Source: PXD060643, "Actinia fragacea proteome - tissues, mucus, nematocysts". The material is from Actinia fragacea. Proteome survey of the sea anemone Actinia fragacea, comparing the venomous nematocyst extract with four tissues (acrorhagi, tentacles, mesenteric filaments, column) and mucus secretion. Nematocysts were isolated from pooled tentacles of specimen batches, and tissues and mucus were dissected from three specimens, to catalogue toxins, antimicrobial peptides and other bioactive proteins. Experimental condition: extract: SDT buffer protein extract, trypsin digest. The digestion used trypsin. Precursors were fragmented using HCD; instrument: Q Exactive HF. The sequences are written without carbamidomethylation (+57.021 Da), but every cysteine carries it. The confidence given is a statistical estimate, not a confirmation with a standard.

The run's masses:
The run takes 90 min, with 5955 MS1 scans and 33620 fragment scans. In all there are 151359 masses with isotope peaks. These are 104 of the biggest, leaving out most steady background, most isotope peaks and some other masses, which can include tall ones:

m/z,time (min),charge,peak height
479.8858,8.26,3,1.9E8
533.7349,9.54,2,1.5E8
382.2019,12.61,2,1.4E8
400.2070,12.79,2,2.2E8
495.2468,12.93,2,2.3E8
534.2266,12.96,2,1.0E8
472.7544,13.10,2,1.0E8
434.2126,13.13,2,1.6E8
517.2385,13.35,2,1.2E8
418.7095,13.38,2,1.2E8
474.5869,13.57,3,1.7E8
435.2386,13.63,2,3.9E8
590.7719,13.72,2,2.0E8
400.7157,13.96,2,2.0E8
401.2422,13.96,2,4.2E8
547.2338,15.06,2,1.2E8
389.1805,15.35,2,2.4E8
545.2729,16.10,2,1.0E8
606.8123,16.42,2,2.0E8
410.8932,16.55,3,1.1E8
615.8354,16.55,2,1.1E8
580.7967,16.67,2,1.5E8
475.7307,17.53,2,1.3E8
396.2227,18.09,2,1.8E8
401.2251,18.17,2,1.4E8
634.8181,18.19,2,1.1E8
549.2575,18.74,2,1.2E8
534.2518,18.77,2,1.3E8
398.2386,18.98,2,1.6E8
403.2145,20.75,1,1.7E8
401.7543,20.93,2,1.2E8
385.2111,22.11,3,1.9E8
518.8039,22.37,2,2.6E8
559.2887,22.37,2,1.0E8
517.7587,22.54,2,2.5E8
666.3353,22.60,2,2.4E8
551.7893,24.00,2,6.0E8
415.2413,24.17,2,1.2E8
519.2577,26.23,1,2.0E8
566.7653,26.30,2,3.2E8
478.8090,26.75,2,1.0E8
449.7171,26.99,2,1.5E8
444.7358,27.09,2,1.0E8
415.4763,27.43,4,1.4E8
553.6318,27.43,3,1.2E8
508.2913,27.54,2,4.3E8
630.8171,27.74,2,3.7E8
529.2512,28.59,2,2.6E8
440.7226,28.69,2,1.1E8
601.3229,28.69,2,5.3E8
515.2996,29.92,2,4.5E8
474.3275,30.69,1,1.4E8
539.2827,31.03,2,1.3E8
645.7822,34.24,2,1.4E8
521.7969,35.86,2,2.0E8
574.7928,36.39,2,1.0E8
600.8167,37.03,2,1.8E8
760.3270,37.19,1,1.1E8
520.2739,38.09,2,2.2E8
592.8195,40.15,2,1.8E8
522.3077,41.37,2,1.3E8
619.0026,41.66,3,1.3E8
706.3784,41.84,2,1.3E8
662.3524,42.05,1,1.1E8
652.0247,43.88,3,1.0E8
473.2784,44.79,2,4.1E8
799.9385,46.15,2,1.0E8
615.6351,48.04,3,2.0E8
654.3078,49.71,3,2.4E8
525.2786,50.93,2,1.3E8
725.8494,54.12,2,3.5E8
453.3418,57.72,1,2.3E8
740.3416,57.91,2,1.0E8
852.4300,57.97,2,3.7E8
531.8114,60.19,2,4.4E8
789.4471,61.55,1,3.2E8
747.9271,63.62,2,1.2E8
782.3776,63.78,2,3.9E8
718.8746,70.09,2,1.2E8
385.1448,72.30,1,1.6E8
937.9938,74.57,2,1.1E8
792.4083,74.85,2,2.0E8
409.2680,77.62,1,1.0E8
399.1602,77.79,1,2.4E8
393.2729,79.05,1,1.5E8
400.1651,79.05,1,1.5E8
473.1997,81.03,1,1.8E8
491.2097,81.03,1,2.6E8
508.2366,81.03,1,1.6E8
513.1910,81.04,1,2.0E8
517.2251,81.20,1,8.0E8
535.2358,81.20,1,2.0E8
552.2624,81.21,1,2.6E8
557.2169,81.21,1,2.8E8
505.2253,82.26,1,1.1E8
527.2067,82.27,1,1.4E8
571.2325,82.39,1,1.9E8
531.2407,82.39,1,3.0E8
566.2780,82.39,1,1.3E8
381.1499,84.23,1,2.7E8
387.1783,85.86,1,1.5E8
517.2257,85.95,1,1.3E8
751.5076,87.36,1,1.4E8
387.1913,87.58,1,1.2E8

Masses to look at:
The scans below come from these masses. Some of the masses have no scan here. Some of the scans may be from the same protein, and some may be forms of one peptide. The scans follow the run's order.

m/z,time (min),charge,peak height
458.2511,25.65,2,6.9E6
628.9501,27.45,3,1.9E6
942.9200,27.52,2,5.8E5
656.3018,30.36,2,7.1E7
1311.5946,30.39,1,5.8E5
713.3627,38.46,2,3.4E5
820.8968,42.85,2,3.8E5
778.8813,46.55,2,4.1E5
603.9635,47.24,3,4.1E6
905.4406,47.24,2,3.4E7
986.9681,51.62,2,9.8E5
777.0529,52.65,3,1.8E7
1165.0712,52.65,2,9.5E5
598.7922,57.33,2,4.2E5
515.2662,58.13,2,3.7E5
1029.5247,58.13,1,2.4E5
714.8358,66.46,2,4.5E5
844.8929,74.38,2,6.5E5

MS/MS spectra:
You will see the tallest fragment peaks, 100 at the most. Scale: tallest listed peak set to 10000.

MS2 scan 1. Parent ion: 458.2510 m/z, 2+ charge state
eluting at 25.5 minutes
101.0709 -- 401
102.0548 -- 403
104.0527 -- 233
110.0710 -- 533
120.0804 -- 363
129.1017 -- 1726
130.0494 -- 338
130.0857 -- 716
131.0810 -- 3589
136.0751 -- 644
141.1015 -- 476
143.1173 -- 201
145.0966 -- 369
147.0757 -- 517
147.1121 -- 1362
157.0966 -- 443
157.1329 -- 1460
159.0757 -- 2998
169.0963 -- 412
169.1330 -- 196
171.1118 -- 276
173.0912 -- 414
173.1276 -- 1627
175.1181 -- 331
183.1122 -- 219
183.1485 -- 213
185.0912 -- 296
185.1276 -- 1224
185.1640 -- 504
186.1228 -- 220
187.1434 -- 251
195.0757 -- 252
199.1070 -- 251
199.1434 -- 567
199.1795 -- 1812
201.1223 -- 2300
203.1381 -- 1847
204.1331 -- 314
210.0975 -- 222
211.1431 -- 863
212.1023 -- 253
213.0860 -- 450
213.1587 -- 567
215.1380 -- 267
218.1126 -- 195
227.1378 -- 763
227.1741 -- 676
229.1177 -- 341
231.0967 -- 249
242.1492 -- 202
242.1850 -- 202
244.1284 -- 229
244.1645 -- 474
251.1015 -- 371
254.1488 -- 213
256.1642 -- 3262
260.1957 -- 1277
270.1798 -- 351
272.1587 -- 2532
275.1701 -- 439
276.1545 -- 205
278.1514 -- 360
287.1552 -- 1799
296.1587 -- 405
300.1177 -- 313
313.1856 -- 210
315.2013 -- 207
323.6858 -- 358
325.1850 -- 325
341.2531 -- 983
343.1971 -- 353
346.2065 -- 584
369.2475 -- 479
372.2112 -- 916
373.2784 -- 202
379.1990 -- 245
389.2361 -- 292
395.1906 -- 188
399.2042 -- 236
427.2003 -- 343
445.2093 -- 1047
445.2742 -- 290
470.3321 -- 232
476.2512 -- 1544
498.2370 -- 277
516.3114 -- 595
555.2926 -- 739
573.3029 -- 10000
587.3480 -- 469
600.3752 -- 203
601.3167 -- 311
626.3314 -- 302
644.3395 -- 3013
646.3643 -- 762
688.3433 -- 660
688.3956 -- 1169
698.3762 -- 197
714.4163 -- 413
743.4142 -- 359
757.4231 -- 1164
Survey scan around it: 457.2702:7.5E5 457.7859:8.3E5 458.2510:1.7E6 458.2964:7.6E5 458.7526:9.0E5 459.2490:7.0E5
Assignment: SALAPPTMK
How sure: secure, 99%
Annotation: y1 = 147.1121; y2 = 278.1514; y3 = 379.1990; y4 = 476.2512; y5 = 573.3029; y5++ = 287.1552; y6 = 644.3395; y7 = 757.4231; b2 = 159.0757; b3 = 272.1587; b4 = 343.1971; y1-H2O = 129.1017; y1-NH3 = 130.0857; y5-H2O = 555.2926; y6-H2O = 626.3314; b3-H2O = 254.1488; b4-H2O = 325.1850; a2 = 131.0810; a3 = 244.1645; a4 = 315.2013; int AP-CO = 141.1015; int AL-CO = 157.1329; int AP = 169.0963; int PT-CO = 171.1118; int AL = 185.1276; int PT = 199.1070; int ALA = 256.1642; int PPT = 296.1587; int PPTM = 427.2003; imm(M) = 104.0527

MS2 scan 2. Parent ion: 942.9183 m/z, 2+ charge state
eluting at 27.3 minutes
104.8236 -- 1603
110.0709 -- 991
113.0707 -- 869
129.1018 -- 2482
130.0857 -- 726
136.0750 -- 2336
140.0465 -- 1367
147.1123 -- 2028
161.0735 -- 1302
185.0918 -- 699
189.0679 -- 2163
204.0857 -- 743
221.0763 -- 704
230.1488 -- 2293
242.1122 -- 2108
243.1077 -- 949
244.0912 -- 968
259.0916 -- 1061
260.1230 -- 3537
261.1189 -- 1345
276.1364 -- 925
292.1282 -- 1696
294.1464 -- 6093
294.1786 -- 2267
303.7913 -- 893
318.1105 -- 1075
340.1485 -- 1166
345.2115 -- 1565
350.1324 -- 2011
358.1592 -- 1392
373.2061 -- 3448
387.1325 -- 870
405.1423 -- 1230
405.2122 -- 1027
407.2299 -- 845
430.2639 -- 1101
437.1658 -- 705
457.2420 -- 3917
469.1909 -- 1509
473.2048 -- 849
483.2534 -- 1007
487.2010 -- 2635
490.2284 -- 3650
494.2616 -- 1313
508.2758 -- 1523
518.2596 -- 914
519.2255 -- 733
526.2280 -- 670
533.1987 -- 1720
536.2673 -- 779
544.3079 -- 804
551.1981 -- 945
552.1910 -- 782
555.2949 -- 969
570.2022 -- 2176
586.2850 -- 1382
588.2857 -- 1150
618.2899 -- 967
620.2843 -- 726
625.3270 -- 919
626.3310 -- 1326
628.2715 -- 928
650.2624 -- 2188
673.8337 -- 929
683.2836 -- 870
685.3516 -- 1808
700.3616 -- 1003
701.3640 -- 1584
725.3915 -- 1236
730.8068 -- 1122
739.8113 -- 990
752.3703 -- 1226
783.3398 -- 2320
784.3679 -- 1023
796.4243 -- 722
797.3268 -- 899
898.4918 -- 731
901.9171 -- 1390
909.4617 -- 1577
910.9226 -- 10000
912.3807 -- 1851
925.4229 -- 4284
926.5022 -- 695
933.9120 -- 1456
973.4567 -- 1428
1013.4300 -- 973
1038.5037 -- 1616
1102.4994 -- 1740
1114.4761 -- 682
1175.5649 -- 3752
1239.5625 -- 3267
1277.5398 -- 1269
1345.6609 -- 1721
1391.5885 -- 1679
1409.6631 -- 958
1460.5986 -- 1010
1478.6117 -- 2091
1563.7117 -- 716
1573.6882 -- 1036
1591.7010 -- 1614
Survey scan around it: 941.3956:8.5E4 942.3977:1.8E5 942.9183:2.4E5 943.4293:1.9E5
Assignment: GMESAGIHETTYNSIM[Oxidation]K
How sure: secure, 99%
Annotation: y1 = 147.1123; y2 = 294.1464; y3 = 407.2299; y4 = 494.2616; y8 = 973.4567; y9 = 1102.4994; y10 = 1239.5625; y10++ = 620.2843; y12 = 1409.6631; y14++ = 784.3679; b2 = 189.0679; b3 = 318.1105; b4 = 405.1423; b6 = 533.1987; b8 = 783.3398; b9 = 912.3807; b10 = 1013.4300; b11 = 1114.4761; b12 = 1277.5398; b13 = 1391.5885; b14 = 1478.6117; b14++ = 739.8113; b15 = 1591.7010; y1-H2O = 129.1018; y1-NH3 = 130.0857; y2-CH4SO = 230.1488; y2-H2O = 276.1364; y4-CH4SO = 430.2639; y5-CH4SO = 544.3079; y8-CH4SO = 909.4617; y9-CH4SO = 1038.5037; y10-CH4SO = 1175.5649; y10-CH4SO++ = 588.2857; y12-CH4SO = 1345.6609; y14-CH4SO++ = 752.3703; b4-H2O = 387.1325; b7-H2O = 628.2715; b14-H2O = 1460.5986; b14-H2O++ = 730.8068; b15-H2O = 1573.6882; a2 = 161.0735; a15 = 1563.7117; prec-CH4SO++ = 910.9226; prec-H2O++ = 933.9120; imm(H) = 110.0709; imm(Y) = 136.0750

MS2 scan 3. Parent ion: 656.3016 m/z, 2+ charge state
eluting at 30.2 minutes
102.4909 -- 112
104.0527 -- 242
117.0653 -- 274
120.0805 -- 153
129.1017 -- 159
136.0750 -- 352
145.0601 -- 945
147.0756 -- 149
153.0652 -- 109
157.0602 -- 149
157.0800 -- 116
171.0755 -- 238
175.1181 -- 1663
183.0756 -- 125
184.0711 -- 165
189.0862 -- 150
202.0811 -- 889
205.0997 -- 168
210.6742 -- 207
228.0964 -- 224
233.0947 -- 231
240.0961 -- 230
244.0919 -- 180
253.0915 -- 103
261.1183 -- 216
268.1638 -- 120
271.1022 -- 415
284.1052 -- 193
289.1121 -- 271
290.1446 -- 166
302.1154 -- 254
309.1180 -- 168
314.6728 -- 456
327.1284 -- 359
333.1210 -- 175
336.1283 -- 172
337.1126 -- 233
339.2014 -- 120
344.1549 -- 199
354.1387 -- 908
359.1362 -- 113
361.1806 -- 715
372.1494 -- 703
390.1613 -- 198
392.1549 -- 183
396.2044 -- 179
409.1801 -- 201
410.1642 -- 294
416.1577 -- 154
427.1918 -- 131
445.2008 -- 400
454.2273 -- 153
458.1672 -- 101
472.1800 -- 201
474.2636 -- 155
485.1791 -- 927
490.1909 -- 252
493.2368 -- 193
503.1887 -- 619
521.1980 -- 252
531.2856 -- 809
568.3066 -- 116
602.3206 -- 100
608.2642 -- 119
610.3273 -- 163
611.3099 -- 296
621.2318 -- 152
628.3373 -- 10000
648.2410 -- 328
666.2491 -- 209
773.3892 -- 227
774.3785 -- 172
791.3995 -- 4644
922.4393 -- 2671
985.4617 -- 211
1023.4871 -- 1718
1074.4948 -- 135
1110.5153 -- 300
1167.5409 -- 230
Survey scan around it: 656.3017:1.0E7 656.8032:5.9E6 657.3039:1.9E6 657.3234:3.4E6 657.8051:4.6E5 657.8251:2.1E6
Assignment: SGGSTMYPGIADR
How sure: secure, 99%
Annotation: y1 = 175.1181; y2 = 290.1446; y3 = 361.1806; y4 = 474.2636; y5 = 531.2856; y6 = 628.3373; y6++ = 314.6728; y7 = 791.3995; y7++ = 396.2044; y8 = 922.4393; y9 = 1023.4871; y10 = 1110.5153; y11 = 1167.5409; b2 = 145.0601; b3 = 202.0811; b4 = 289.1121; b5 = 390.1613; b6 = 521.1980; y3-NH3 = 344.1549; y6-H2O = 610.3273; y6-NH3 = 611.3099; y7-H2O = 773.3892; y7-NH3 = 774.3785; b3-H2O = 184.0711; b4-H2O = 271.1022; b5-H2O = 372.1494; b6-H2O = 503.1887; b7-H2O = 666.2491; a2 = 117.0653; a4 = 261.1183; int ST-H2O = 171.0755; int ST = 189.0862; int TM-CO = 205.0997; int TM = 233.0947; int PGI = 268.1638; int PGIA = 339.2014; int PGIAD = 454.2273; imm(M) = 104.0527; imm(Y) = 136.0750

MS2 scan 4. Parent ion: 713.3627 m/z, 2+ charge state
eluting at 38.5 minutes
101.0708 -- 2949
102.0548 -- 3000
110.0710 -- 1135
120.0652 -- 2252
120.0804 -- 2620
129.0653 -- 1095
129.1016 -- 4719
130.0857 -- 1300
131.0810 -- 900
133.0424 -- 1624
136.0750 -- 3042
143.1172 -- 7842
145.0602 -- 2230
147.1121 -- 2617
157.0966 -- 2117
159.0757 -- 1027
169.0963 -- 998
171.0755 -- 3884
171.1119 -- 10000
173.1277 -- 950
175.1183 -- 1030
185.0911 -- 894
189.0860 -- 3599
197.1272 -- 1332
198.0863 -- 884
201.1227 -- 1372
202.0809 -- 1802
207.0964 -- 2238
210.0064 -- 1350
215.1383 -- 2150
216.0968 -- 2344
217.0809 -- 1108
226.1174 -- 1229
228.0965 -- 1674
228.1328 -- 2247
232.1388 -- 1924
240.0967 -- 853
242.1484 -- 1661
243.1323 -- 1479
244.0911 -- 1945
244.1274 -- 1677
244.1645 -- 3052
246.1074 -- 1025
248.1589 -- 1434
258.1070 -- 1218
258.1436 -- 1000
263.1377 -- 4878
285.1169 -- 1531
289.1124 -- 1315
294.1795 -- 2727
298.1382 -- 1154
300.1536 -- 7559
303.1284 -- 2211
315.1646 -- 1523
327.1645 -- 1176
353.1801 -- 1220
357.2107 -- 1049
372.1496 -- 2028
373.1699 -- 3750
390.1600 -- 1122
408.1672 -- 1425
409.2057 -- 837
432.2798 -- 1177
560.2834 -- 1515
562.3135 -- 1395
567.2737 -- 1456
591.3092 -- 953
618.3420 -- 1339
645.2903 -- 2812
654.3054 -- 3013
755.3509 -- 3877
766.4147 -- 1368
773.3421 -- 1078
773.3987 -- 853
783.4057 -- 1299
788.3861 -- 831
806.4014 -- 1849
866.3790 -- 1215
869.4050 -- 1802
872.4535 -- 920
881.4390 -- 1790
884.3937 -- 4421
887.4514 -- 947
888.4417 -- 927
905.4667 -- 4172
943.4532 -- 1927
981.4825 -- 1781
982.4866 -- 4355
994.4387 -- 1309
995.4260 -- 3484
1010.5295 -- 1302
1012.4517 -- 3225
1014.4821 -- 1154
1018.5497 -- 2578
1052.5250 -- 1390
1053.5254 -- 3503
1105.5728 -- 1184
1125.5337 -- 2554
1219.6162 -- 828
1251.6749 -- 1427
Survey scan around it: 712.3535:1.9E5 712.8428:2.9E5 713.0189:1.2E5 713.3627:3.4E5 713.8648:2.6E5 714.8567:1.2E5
Assignment: KDLYANTVLSGGST
How sure: secure, 99%
Annotation: y1 = 120.0652; y2 = 207.0964; y5 = 408.1672; b2 = 244.1274; b3 = 357.2107; b5 = 591.3092; b7 = 806.4014; b8 = 905.4667; b9 = 1018.5497; b10 = 1105.5728; b12 = 1219.6162; y1-H2O = 102.0548; y2-H2O = 189.0860; y3-H2O = 246.1074; y4-H2O = 303.1284; y5-H2O = 390.1600; b2-H2O = 226.1174; b7-H2O = 788.3861; b8-H2O = 887.4514; b8-NH3 = 888.4417; imm(Y) = 136.0750

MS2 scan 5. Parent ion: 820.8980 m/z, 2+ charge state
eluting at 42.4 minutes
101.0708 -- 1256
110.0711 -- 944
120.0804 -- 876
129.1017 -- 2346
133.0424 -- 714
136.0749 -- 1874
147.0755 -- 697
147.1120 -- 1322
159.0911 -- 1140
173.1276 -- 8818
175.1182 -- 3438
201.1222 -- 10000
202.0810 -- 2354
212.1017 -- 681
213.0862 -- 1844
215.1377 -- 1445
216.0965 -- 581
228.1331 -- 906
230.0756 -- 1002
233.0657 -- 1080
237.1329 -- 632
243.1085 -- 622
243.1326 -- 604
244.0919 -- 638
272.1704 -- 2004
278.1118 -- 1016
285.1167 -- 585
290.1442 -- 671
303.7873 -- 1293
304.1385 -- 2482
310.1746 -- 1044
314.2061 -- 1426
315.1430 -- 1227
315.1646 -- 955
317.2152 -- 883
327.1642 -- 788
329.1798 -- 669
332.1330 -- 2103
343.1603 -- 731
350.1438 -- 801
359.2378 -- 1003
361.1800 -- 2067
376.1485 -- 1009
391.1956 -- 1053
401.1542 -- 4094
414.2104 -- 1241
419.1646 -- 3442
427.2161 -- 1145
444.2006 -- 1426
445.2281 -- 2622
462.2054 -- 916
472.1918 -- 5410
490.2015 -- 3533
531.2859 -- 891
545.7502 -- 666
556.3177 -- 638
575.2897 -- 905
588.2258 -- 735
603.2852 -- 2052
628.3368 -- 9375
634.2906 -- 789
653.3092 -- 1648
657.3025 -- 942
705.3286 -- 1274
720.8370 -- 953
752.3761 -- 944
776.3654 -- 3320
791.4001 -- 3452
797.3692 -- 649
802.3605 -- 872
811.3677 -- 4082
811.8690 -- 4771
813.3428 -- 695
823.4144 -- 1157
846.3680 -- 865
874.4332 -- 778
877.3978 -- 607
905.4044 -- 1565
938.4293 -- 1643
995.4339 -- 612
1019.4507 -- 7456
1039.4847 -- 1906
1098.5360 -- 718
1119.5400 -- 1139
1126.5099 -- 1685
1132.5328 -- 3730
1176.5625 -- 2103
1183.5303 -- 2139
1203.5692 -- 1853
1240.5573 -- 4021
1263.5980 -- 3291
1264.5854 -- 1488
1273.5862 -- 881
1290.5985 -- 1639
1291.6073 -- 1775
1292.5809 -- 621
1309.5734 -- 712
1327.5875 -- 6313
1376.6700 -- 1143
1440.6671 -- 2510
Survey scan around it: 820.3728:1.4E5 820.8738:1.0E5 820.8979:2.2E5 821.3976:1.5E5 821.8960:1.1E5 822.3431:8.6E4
Compared with scan 3, this peptide measures about 329.19 Da heavier. The peaks in common include that scan's y1, y2, y3, y5, y6 and y7.
Assignment: TVLSGGSTM[Oxidation]YPGIADR
How sure: secure, 99%
Annotation: y1 = 175.1182; y2 = 290.1442; y3 = 361.1800; y5 = 531.2859; y6 = 628.3368; y7 = 791.4001; y8 = 938.4293; y9 = 1039.4847; y10 = 1126.5099; y11 = 1183.5303; y12 = 1240.5573; y13 = 1327.5875; y14 = 1440.6671; y14++ = 720.8370; b2 = 201.1222; b3 = 314.2061; y8-CH4SO = 874.4332; y11-CH4SO = 1119.5400; y12-CH4SO = 1176.5625; y13-H2O = 1309.5734; y14-CH4SO = 1376.6700; b10-H2O = 995.4339; a2 = 173.1276; int SGG = 202.0810; int LSGG = 315.1646; imm(Y) = 136.0749

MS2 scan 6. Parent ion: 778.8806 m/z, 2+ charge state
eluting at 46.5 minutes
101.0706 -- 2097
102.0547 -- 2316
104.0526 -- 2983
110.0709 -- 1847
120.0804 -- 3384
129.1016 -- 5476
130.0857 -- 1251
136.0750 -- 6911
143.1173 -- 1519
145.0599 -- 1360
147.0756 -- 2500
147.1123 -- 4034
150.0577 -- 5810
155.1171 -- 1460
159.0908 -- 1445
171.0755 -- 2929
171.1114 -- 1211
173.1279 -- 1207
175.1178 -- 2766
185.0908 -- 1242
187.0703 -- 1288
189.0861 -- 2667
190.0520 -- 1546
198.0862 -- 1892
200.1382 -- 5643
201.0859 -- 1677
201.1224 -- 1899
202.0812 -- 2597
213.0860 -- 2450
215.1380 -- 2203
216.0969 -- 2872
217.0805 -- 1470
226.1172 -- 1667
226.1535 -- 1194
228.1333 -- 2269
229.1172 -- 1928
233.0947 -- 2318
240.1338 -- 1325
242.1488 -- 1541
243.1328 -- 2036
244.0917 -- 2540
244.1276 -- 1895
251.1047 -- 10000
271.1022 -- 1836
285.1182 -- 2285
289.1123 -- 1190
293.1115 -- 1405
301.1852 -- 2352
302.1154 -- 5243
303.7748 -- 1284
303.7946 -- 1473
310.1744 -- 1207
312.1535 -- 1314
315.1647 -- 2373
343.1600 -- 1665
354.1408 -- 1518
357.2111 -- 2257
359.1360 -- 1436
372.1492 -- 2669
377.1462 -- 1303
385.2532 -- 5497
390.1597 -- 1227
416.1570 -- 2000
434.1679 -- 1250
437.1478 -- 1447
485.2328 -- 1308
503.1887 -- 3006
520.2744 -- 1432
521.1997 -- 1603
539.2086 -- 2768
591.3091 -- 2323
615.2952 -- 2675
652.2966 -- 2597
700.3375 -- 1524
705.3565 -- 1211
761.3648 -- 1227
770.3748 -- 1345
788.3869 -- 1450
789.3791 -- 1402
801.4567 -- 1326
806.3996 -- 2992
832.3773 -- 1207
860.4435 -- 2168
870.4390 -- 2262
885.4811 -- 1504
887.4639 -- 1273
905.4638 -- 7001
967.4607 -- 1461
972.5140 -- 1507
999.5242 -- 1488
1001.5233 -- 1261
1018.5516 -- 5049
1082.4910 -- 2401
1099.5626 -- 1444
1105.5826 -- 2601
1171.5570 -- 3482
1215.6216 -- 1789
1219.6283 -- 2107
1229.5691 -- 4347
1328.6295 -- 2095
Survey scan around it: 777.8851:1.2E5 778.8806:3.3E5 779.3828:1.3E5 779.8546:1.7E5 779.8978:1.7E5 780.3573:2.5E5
Relative to scan 4, this peptide measures about 131.04 Da heavier. The peaks in common include scan 4's b2, b3, b5, b7, b8, b9, b10 and b12. Shifted by that mass: scan 4's y1 to 251.1047 (y2 here), y5 to 539.2086 (y6 here).
Assignment: KDLYANTVLSGGSTM
How sure: secure, 99%
Annotation: y1 = 150.0577; y2 = 251.1047; y6 = 539.2086; y7 = 652.2966; b2 = 244.1276; b3 = 357.2111; b4 = 520.2744; b5 = 591.3091; b6 = 705.3565; b7 = 806.3996; b8 = 905.4638; b9 = 1018.5516; b10 = 1105.5826; b12 = 1219.6283; y2-H2O = 233.0947; y4-H2O = 377.1462; y5-H2O = 434.1679; y6-H2O = 521.1997; b2-H2O = 226.1172; b7-H2O = 788.3869; b7-NH3 = 789.3791; b8-H2O = 887.4639; b9-NH3 = 1001.5233; prec-NH3++ = 770.3748; int SGG = 202.0812; int SGGS = 289.1123; int NTV = 315.1647; imm(M) = 104.0526; imm(Y) = 136.0750

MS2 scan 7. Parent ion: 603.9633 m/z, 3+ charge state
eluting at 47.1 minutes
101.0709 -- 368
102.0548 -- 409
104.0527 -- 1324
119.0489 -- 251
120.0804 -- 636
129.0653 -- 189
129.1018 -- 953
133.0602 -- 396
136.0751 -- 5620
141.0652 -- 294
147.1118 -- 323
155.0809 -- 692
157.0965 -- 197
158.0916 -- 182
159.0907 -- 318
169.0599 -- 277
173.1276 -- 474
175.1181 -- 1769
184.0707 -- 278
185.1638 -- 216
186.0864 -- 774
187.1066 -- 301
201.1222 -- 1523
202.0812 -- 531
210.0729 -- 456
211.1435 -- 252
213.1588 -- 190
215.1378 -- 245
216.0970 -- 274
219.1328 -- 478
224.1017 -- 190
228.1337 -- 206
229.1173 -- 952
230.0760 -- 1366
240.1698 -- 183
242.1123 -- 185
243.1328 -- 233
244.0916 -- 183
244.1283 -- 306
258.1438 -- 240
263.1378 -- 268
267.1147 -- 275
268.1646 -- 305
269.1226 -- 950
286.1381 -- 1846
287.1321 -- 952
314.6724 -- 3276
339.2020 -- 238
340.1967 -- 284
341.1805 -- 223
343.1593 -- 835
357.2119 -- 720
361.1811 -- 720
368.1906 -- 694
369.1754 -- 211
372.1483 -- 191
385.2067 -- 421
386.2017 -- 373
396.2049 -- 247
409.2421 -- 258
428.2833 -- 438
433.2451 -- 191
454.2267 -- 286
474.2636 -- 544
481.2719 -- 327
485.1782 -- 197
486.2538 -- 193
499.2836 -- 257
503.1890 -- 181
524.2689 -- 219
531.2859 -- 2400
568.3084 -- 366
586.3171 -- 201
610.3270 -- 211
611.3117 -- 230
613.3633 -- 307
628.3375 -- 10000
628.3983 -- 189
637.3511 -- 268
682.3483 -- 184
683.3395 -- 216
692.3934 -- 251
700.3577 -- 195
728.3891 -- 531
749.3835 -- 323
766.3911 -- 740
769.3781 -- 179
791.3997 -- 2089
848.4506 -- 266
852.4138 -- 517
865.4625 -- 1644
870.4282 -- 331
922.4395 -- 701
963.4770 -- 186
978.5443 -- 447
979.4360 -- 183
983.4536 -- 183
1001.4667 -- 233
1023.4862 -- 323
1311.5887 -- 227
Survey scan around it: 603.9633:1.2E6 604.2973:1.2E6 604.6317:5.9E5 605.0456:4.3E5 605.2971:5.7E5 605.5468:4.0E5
Relative to scan 3, the neutral mass is about 498.28 Da heavier. Shared peaks include scan 3's y4, y5, y6, y6++, y7, y7++, y8 and y9. Shifted by that mass: that scan's b3 to 700.3577 (b8 here).
Assignment: ANTVLSGGSTMYPGIADR
How sure: secure, 99%
Annotation: y1 = 175.1181; y3 = 361.1811; y4 = 474.2636; y5 = 531.2859; y6 = 628.3375; y6++ = 314.6724; y7 = 791.3997; y7++ = 396.2049; y8 = 922.4395; y9 = 1023.4862; y13 = 1311.5887; b2 = 186.0864; b3 = 287.1321; b4 = 386.2017; b5 = 499.2836; b6 = 586.3171; b8 = 700.3577; y6-H2O = 610.3270; y6-NH3 = 611.3117; b2-NH3 = 169.0599; b3-H2O = 269.1226; b4-H2O = 368.1906; b4-NH3 = 369.1754; b5-H2O = 481.2719; b6-H2O = 568.3084; b8-H2O = 682.3483; b9-H2O = 769.3781; b10-H2O = 870.4282; b11-H2O = 1001.4667; a2 = 158.0916; int PG = 155.0809; int TV-CO = 173.1276; int SGG-H2O = 184.0707; int VL-CO = 185.1638; int TV = 201.1222; int SGG = 202.0812; int VL = 213.1588; int NT = 216.0970; int LSG = 258.1438; int PGI = 268.1646; int PGIA = 339.2020; int VLSG = 357.2119; int PGIAD = 454.2267; imm(M) = 104.0527; imm(Y) = 136.0751

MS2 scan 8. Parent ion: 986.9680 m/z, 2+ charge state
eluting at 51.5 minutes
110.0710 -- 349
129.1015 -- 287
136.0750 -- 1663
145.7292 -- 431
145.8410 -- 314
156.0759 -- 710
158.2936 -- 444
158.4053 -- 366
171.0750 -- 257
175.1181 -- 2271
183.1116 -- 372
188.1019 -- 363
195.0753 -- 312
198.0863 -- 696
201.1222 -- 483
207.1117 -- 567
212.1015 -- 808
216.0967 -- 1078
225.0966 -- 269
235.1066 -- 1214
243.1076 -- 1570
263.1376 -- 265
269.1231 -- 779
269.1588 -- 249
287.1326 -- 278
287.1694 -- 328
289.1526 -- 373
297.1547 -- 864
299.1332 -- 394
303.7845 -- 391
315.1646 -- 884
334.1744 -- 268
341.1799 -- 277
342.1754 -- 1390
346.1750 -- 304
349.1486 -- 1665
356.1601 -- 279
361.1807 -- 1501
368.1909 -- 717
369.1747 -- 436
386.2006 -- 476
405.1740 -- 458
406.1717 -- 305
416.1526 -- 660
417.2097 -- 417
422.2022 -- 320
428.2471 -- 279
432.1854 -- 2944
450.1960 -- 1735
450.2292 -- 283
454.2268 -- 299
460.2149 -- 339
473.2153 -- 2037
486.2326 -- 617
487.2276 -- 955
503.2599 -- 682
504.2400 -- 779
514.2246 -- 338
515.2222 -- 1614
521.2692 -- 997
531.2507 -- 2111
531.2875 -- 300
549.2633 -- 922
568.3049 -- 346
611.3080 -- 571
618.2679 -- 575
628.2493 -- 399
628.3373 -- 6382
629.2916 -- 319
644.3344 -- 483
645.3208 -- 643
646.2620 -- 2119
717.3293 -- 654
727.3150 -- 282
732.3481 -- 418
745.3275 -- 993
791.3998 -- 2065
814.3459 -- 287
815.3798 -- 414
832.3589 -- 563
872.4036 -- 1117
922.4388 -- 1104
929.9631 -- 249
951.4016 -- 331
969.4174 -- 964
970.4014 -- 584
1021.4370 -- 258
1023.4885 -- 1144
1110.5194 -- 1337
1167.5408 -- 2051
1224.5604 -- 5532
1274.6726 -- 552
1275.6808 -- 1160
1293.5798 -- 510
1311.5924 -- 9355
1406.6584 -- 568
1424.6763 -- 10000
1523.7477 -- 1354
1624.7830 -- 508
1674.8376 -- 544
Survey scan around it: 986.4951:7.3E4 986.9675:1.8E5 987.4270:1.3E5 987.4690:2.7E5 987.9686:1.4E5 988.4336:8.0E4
Compared with scan 7, this peptide measures about 163.05 Da heavier. Recurring here: scan 7's y1, y3, y5, y6, y7, y8, y9 and y13. Shifted by that mass: scan 7's b2 to 349.1486 (b3 here), b3 to 450.1960 (b4 here), b4 to 549.2633 (b5 here).
Assignment: YANTVLSGGSTMYPGIADR
How sure: secure, 99%
Annotation: y1 = 175.1181; y3 = 361.1807; y5 = 531.2875; y6 = 628.3373; y7 = 791.3998; y8 = 922.4388; y9 = 1023.4885; y10 = 1110.5194; y11 = 1167.5408; y12 = 1224.5604; y13 = 1311.5924; y14 = 1424.6763; y15 = 1523.7477; y16 = 1624.7830; b2 = 235.1066; b3 = 349.1486; b4 = 450.1960; b5 = 549.2633; y6-NH3 = 611.3080; y13-H2O = 1293.5798; y14-H2O = 1406.6584; b4-H2O = 432.1854; b5-H2O = 531.2507; b6-H2O = 644.3344; b6-NH3 = 645.3208; b7-NH3 = 732.3481; a2 = 207.1117; a4 = 422.2022; a5 = 521.2692; int TV-H2O = 183.1116; int NT-CO = 188.1019; int NT-H2O = 198.0863; int TV = 201.1222; int NT = 216.0967; int ANT-H2O = 269.1231; int ANT = 287.1326; int NTV-H2O = 297.1547; int NTV = 315.1646; int ANTV = 386.2006; int NTVL = 428.2471; int PGIAD = 454.2268; imm(Y) = 136.0750

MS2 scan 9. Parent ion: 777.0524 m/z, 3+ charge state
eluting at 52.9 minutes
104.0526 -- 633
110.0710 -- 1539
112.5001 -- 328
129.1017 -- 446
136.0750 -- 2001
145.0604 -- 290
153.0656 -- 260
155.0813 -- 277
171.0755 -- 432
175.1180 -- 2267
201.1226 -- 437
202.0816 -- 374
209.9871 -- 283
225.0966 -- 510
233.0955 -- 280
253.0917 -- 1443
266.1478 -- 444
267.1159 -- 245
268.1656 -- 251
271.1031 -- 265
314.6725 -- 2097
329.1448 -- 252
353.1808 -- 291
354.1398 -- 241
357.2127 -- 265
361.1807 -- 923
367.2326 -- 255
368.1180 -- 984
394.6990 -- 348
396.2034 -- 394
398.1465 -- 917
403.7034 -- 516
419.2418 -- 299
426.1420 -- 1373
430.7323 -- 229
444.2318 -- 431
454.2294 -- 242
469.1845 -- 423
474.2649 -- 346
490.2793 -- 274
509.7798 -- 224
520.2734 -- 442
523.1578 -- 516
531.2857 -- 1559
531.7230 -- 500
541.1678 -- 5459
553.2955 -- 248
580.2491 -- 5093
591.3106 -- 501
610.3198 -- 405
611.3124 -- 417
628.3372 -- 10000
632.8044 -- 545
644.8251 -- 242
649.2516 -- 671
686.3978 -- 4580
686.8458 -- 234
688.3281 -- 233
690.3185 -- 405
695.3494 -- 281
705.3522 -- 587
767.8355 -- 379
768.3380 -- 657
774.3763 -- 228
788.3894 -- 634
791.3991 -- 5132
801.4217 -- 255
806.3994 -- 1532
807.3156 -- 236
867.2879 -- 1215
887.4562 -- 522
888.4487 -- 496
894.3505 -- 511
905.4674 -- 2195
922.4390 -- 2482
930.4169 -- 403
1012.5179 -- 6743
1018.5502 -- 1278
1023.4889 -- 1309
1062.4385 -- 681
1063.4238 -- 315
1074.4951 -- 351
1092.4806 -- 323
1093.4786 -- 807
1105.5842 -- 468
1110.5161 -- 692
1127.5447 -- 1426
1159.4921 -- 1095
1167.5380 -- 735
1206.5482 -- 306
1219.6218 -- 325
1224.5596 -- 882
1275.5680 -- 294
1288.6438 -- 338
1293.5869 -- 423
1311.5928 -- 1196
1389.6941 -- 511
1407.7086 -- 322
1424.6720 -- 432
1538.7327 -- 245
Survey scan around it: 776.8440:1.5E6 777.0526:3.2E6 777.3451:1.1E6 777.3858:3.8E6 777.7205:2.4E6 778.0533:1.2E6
Relative to scan 8, the neutral mass is about 356.21 Da heavier. The peaks in common include scan 8's y7, y8, y9, y10, y11, y12, y13 and y14. Shifted by that mass: scan 8's b2 to 591.3106 (b5 here), b3 to 705.3522 (b6 here), b4 to 806.3994 (b7 here), b5 to 905.4674 (b8 here).
Assignment: KDLYANTVLSGGSTMYPGIADR
How sure: secure, 99%
Annotation: y1 = 175.1180; y3 = 361.1807; y4 = 474.2649; y5 = 531.2857; y5++ = 266.1478; y6 = 628.3372; y6++ = 314.6725; y7 = 791.3991; y7++ = 396.2034; y8 = 922.4390; y9 = 1023.4889; y10 = 1110.5161; y11 = 1167.5380; y12 = 1224.5596; y13 = 1311.5928; y14 = 1424.6720; b3 = 357.2127; b4 = 520.2734; b5 = 591.3106; b6 = 705.3522; b6++ = 353.1808; b7 = 806.3994; b7++ = 403.7034; b8 = 905.4674; b9 = 1018.5502; b9++ = 509.7798; b10 = 1105.5842; b10++ = 553.2955; b12 = 1219.6218; b12++ = 610.3198; b14 = 1407.7086; b15 = 1538.7327; y6-NH3 = 611.3124; y7-NH3 = 774.3763; y12-H2O = 1206.5482; y13-H2O = 1293.5869; b6-NH3 = 688.3281; b7-H2O = 788.3894; b7-H2O++ = 394.6990; b8-H2O = 887.4562; b8-NH3 = 888.4487; b8-H2O++ = 444.2318; b13-H2O = 1288.6438; b13-H2O++ = 644.8251; b14-H2O = 1389.6941; b14-H2O++ = 695.3494; int SG = 145.0604; int PG = 155.0813; int TV = 201.1226; int SGG = 202.0816; int TM = 233.0955; int PGI = 268.1656; int PGIAD = 454.2294; imm(M) = 104.0526; imm(Y) = 136.0750

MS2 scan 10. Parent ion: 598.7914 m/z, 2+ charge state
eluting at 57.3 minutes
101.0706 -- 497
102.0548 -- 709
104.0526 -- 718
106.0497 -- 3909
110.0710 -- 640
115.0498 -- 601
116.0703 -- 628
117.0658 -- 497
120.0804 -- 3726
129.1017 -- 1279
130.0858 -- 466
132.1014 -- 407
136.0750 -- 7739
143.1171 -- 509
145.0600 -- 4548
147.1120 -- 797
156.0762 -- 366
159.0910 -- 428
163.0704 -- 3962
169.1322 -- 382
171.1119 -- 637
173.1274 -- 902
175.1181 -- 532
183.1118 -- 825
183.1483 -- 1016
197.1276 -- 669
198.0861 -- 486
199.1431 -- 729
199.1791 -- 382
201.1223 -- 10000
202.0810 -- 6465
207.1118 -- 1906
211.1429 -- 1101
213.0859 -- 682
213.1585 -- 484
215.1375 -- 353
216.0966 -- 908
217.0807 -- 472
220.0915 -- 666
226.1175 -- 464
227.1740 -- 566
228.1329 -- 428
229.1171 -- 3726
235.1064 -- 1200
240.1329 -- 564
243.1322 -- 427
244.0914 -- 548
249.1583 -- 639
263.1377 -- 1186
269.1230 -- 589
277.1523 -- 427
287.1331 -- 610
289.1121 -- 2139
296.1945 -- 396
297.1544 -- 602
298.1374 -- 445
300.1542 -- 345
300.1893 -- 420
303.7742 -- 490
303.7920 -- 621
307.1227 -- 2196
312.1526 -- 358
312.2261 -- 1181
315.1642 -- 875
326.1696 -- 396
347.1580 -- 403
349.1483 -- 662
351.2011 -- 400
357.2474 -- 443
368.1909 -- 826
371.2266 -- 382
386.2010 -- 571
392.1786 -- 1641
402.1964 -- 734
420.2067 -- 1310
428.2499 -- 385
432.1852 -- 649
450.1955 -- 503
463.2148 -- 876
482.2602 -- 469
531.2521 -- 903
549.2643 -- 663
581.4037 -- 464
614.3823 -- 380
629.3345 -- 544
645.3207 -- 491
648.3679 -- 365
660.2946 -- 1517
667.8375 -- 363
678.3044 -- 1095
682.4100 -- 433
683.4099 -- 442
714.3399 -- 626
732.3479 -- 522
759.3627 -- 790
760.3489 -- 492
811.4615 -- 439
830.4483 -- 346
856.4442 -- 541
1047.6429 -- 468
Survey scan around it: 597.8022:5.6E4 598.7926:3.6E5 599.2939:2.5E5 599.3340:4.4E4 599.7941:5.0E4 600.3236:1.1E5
Assignment: DLYANTVLSGGS
How sure: secure, 99%
Annotation: y1 = 106.0497; y2 = 163.0704; y3 = 220.0915; y4 = 307.1227; y5 = 420.2067; b2 = 229.1171; b3 = 392.1786; b4 = 463.2148; b6 = 678.3044; y2-H2O = 145.0600; y3-H2O = 202.0810; y4-H2O = 289.1121; y5-H2O = 402.1964; b6-H2O = 660.2946; b7-H2O = 759.3627; b7-NH3 = 760.3489; a2 = 201.1223; int GG = 115.0498; int NT-H2O = 198.0861; int YA-CO = 207.1118; int VL = 213.1585; int NT = 216.0966; int YA = 235.1064; int LY-CO = 249.1583; int ANT-H2O = 269.1230; int LY = 277.1523; int ANT = 287.1331; int NTV-H2O = 297.1544; int VLS = 300.1893; int NTV = 315.1642; int YAN = 349.1483; int ANTV = 386.2010; int NTVL = 428.2499; int YANT = 450.1955; imm(Y) = 136.0750

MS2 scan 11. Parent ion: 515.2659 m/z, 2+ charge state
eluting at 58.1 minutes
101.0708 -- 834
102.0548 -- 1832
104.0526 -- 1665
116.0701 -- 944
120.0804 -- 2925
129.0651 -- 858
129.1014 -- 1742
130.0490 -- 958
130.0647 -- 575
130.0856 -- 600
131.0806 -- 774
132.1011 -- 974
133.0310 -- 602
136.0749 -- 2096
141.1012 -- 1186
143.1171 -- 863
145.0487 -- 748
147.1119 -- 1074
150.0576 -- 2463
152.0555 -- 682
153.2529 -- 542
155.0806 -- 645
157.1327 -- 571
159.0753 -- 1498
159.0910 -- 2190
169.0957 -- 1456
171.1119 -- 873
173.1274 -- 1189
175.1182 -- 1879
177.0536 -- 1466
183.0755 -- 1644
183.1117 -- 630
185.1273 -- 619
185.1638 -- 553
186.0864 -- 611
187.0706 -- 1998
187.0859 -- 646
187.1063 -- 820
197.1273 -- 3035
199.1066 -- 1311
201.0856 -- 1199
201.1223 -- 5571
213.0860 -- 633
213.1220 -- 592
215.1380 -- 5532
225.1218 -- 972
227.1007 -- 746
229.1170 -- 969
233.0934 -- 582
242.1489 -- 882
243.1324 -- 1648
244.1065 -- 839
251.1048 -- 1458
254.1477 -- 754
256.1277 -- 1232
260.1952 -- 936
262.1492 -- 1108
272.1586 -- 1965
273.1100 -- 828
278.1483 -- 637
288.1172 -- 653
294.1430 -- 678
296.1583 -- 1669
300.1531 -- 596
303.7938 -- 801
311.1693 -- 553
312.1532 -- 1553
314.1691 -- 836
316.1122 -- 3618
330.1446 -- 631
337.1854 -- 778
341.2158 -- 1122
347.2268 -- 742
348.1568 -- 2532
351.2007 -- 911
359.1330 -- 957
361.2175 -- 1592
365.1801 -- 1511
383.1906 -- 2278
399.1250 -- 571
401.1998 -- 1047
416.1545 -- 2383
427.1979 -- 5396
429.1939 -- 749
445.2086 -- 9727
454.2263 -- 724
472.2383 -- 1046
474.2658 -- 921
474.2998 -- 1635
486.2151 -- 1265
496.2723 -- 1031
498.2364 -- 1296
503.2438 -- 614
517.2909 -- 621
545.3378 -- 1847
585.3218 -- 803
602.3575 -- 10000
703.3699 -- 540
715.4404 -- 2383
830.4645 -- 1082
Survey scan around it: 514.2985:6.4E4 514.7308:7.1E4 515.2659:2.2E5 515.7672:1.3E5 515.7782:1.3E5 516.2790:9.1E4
Assignment: EISALAPPTM
How sure: secure, 99%
Annotation: y1 = 150.0576; y2 = 251.1048; y3 = 348.1568; y4 = 445.2086; b2 = 243.1324; b4 = 401.1998; b6 = 585.3218; y2-H2O = 233.0934; y3-H2O = 330.1446; y4-H2O = 427.1979; y5-H2O = 498.2364; b2-H2O = 225.1218; b3-H2O = 312.1532; b4-H2O = 383.1906; b5-H2O = 496.2723; a1 = 102.0548; a2 = 215.1380; int ISA-H2O = 254.1477; int ISA = 272.1586; int PPT-H2O = 278.1483; int PPT = 296.1583; imm(M) = 104.0526

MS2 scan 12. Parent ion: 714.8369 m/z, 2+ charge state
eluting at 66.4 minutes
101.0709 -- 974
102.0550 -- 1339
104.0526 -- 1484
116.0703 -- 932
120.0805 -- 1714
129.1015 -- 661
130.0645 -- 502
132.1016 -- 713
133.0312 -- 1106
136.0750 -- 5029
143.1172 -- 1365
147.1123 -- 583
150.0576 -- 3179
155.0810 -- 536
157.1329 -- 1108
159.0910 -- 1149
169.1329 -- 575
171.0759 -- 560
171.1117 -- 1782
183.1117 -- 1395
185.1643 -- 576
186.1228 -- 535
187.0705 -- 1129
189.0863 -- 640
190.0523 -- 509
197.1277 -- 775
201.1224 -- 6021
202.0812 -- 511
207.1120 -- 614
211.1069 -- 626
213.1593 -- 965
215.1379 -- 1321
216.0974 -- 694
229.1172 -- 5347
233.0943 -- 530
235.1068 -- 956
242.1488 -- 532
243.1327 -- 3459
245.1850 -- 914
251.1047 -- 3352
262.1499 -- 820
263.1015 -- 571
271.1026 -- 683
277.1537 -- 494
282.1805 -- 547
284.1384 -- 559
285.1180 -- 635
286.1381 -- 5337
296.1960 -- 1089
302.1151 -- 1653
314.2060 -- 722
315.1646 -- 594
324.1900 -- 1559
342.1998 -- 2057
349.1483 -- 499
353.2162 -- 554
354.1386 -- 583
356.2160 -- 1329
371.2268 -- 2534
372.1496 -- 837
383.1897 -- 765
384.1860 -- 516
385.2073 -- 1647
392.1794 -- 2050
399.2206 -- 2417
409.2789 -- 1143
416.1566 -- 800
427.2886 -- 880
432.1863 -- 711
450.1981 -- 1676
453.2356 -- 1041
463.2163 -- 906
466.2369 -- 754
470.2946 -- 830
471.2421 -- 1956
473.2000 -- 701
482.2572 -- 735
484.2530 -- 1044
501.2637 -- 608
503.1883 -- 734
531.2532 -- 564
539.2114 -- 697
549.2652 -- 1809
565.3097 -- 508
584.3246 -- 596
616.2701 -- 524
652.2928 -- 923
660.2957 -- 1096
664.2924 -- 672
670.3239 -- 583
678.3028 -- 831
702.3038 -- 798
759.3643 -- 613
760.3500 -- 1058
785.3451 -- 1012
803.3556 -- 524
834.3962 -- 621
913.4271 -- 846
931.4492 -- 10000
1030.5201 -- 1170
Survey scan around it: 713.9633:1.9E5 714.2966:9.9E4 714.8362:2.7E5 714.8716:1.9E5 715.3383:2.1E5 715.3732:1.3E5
Compared with scan 6, the neutral mass is about 128.09 Da lighter. Shared peaks include scan 6's y1, y2, y6 and y7. Moved by the same mass: scan 6's b3 to 229.1172 (b2 here), b4 to 392.1794 (b3 here), b5 to 463.2163 (b4 here), b7 to 678.3028 (b6 here).
Assignment: DLYANTVLSGGSTM
How sure: secure, 99%
Annotation: y1 = 150.0576; y2 = 251.1047; y6 = 539.2114; y7 = 652.2928; b2 = 229.1172; b3 = 392.1794; b4 = 463.2163; b6 = 678.3028; y2-H2O = 233.0943; y9-H2O = 834.3962; b2-H2O = 211.1069; b6-H2O = 660.2957; b7-H2O = 759.3643; b7-NH3 = 760.3500; a2 = 201.1224; int SGG = 202.0812; int TVL-H2O = 296.1960; int TVL = 314.2060; int NTV = 315.1646; int YAN = 349.1483; int YANT = 450.1981; imm(M) = 104.0526; imm(Y) = 136.0750

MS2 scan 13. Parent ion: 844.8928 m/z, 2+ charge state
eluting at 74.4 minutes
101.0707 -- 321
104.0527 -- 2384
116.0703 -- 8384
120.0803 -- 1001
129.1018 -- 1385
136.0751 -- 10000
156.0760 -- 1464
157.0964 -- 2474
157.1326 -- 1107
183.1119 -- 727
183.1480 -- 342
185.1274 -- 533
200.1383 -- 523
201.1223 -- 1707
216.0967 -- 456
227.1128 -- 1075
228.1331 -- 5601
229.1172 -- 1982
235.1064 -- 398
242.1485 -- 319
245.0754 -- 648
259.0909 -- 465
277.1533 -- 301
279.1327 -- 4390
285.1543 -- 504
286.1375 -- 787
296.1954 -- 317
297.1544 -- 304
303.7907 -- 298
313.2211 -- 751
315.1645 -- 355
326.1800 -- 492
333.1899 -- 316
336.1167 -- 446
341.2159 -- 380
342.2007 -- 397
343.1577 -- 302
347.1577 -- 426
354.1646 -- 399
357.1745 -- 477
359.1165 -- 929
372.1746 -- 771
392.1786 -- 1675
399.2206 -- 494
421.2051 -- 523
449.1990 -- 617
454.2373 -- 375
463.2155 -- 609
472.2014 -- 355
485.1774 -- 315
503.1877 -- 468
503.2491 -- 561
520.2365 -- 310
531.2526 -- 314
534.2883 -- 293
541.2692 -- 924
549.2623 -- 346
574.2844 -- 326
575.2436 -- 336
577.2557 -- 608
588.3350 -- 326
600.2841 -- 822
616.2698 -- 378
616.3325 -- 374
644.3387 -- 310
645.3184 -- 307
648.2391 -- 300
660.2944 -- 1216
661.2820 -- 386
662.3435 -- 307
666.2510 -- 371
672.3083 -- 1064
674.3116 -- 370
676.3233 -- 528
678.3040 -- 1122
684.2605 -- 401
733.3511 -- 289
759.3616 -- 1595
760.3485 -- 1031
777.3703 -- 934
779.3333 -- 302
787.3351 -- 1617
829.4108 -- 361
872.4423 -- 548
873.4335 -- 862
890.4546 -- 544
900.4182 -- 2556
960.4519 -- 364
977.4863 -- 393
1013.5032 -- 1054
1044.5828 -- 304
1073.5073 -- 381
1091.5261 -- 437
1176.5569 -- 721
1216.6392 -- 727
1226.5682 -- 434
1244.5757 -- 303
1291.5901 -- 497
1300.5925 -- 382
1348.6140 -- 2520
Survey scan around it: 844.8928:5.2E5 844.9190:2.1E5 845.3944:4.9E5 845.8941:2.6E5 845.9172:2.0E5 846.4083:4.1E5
Against scan 12, the neutral mass is about 260.11 Da heavier. The peaks in common include scan 12's b2, b3, b4 and b6.
Assignment: DLYANTVLSGGSTMYP
How sure: secure, 99%
Annotation: y1 = 116.0703; y2 = 279.1327; y12 = 1226.5682; b2 = 229.1172; b3 = 392.1786; b4 = 463.2155; b5 = 577.2557; b6 = 678.3040; b7 = 777.3703; b8 = 890.4546; b9 = 977.4863; b11 = 1091.5261; b6-H2O = 660.2944; b6-NH3 = 661.2820; b7-H2O = 759.3616; b7-NH3 = 760.3485; b8-H2O = 872.4423; b8-NH3 = 873.4335; b9-NH3 = 960.4519; b11-H2O = 1073.5073; a2 = 201.1223; a5 = 549.2623; int NT = 216.0967; int YA = 235.1064; int LY = 277.1533; int NTV-H2O = 297.1544; int NTV = 315.1645; imm(M) = 104.0527; imm(Y) = 136.0751

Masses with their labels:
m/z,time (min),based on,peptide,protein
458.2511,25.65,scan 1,SALAPPTMK,"Actin, cytoplasmic-like (A0A6P8IXP3)"
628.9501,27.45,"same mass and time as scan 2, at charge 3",GMESAGIHETTYNSIM[Oxidation]K,"Actin, cytoplasmic-like (A0A6P8IXP3)"
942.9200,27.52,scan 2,GMESAGIHETTYNSIM[Oxidation]K,"Actin, cytoplasmic-like (A0A6P8IXP3)"
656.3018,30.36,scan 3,SGGSTMYPGIADR,"Actin, cytoplasmic-like (A0A6P8IXP3)"
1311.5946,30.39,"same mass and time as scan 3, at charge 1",SGGSTMYPGIADR,"Actin, cytoplasmic-like (A0A6P8IXP3)"
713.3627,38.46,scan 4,KDLYANTVLSGGST,"Actin, cytoplasmic-like (A0A6P8IXP3)"
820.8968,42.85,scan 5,TVLSGGSTM[Oxidation]YPGIADR,"Actin, cytoplasmic-like (A0A6P8IXP3)"
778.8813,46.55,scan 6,KDLYANTVLSGGSTM,"Actin, cytoplasmic-like (A0A6P8IXP3)"
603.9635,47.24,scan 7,ANTVLSGGSTMYPGIADR,"Actin, cytoplasmic-like (A0A6P8IXP3)"
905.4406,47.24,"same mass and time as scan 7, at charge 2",ANTVLSGGSTMYPGIADR,"Actin, cytoplasmic-like (A0A6P8IXP3)"
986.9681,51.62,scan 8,YANTVLSGGSTMYPGIADR,"Actin, cytoplasmic-like (A0A6P8IXP3)"
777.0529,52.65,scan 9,KDLYANTVLSGGSTMYPGIADR,"Actin, cytoplasmic-like (A0A6P8IXP3)"
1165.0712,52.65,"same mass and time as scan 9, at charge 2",KDLYANTVLSGGSTMYPGIADR,"Actin, cytoplasmic-like (A0A6P8IXP3)"
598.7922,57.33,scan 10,DLYANTVLSGGS,"Actin, cytoplasmic-like (A0A6P8IXP3)"
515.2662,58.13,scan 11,EISALAPPTM,"Actin, cytoplasmic-like (A0A6P8IXP3)"
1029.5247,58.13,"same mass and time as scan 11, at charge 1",EISALAPPTM,"Actin, cytoplasmic-like (A0A6P8IXP3)"
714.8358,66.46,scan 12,DLYANTVLSGGSTM,"Actin, cytoplasmic-like (A0A6P8IXP3)"
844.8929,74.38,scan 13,DLYANTVLSGGSTMYP,"Actin, cytoplasmic-like (A0A6P8IXP3)"

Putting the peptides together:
- Scans 1, 2, 3, 4, 5, 6, 7, 8, 9, 10, 11, 12 and 13: 13 peptides of Actin, cytoplasmic-like (LOC116305986, A0A6P8IXP3, Actinia tenebrosa). These scans cover residues 269-285, 292-313 and 317-327 of its 376 residues.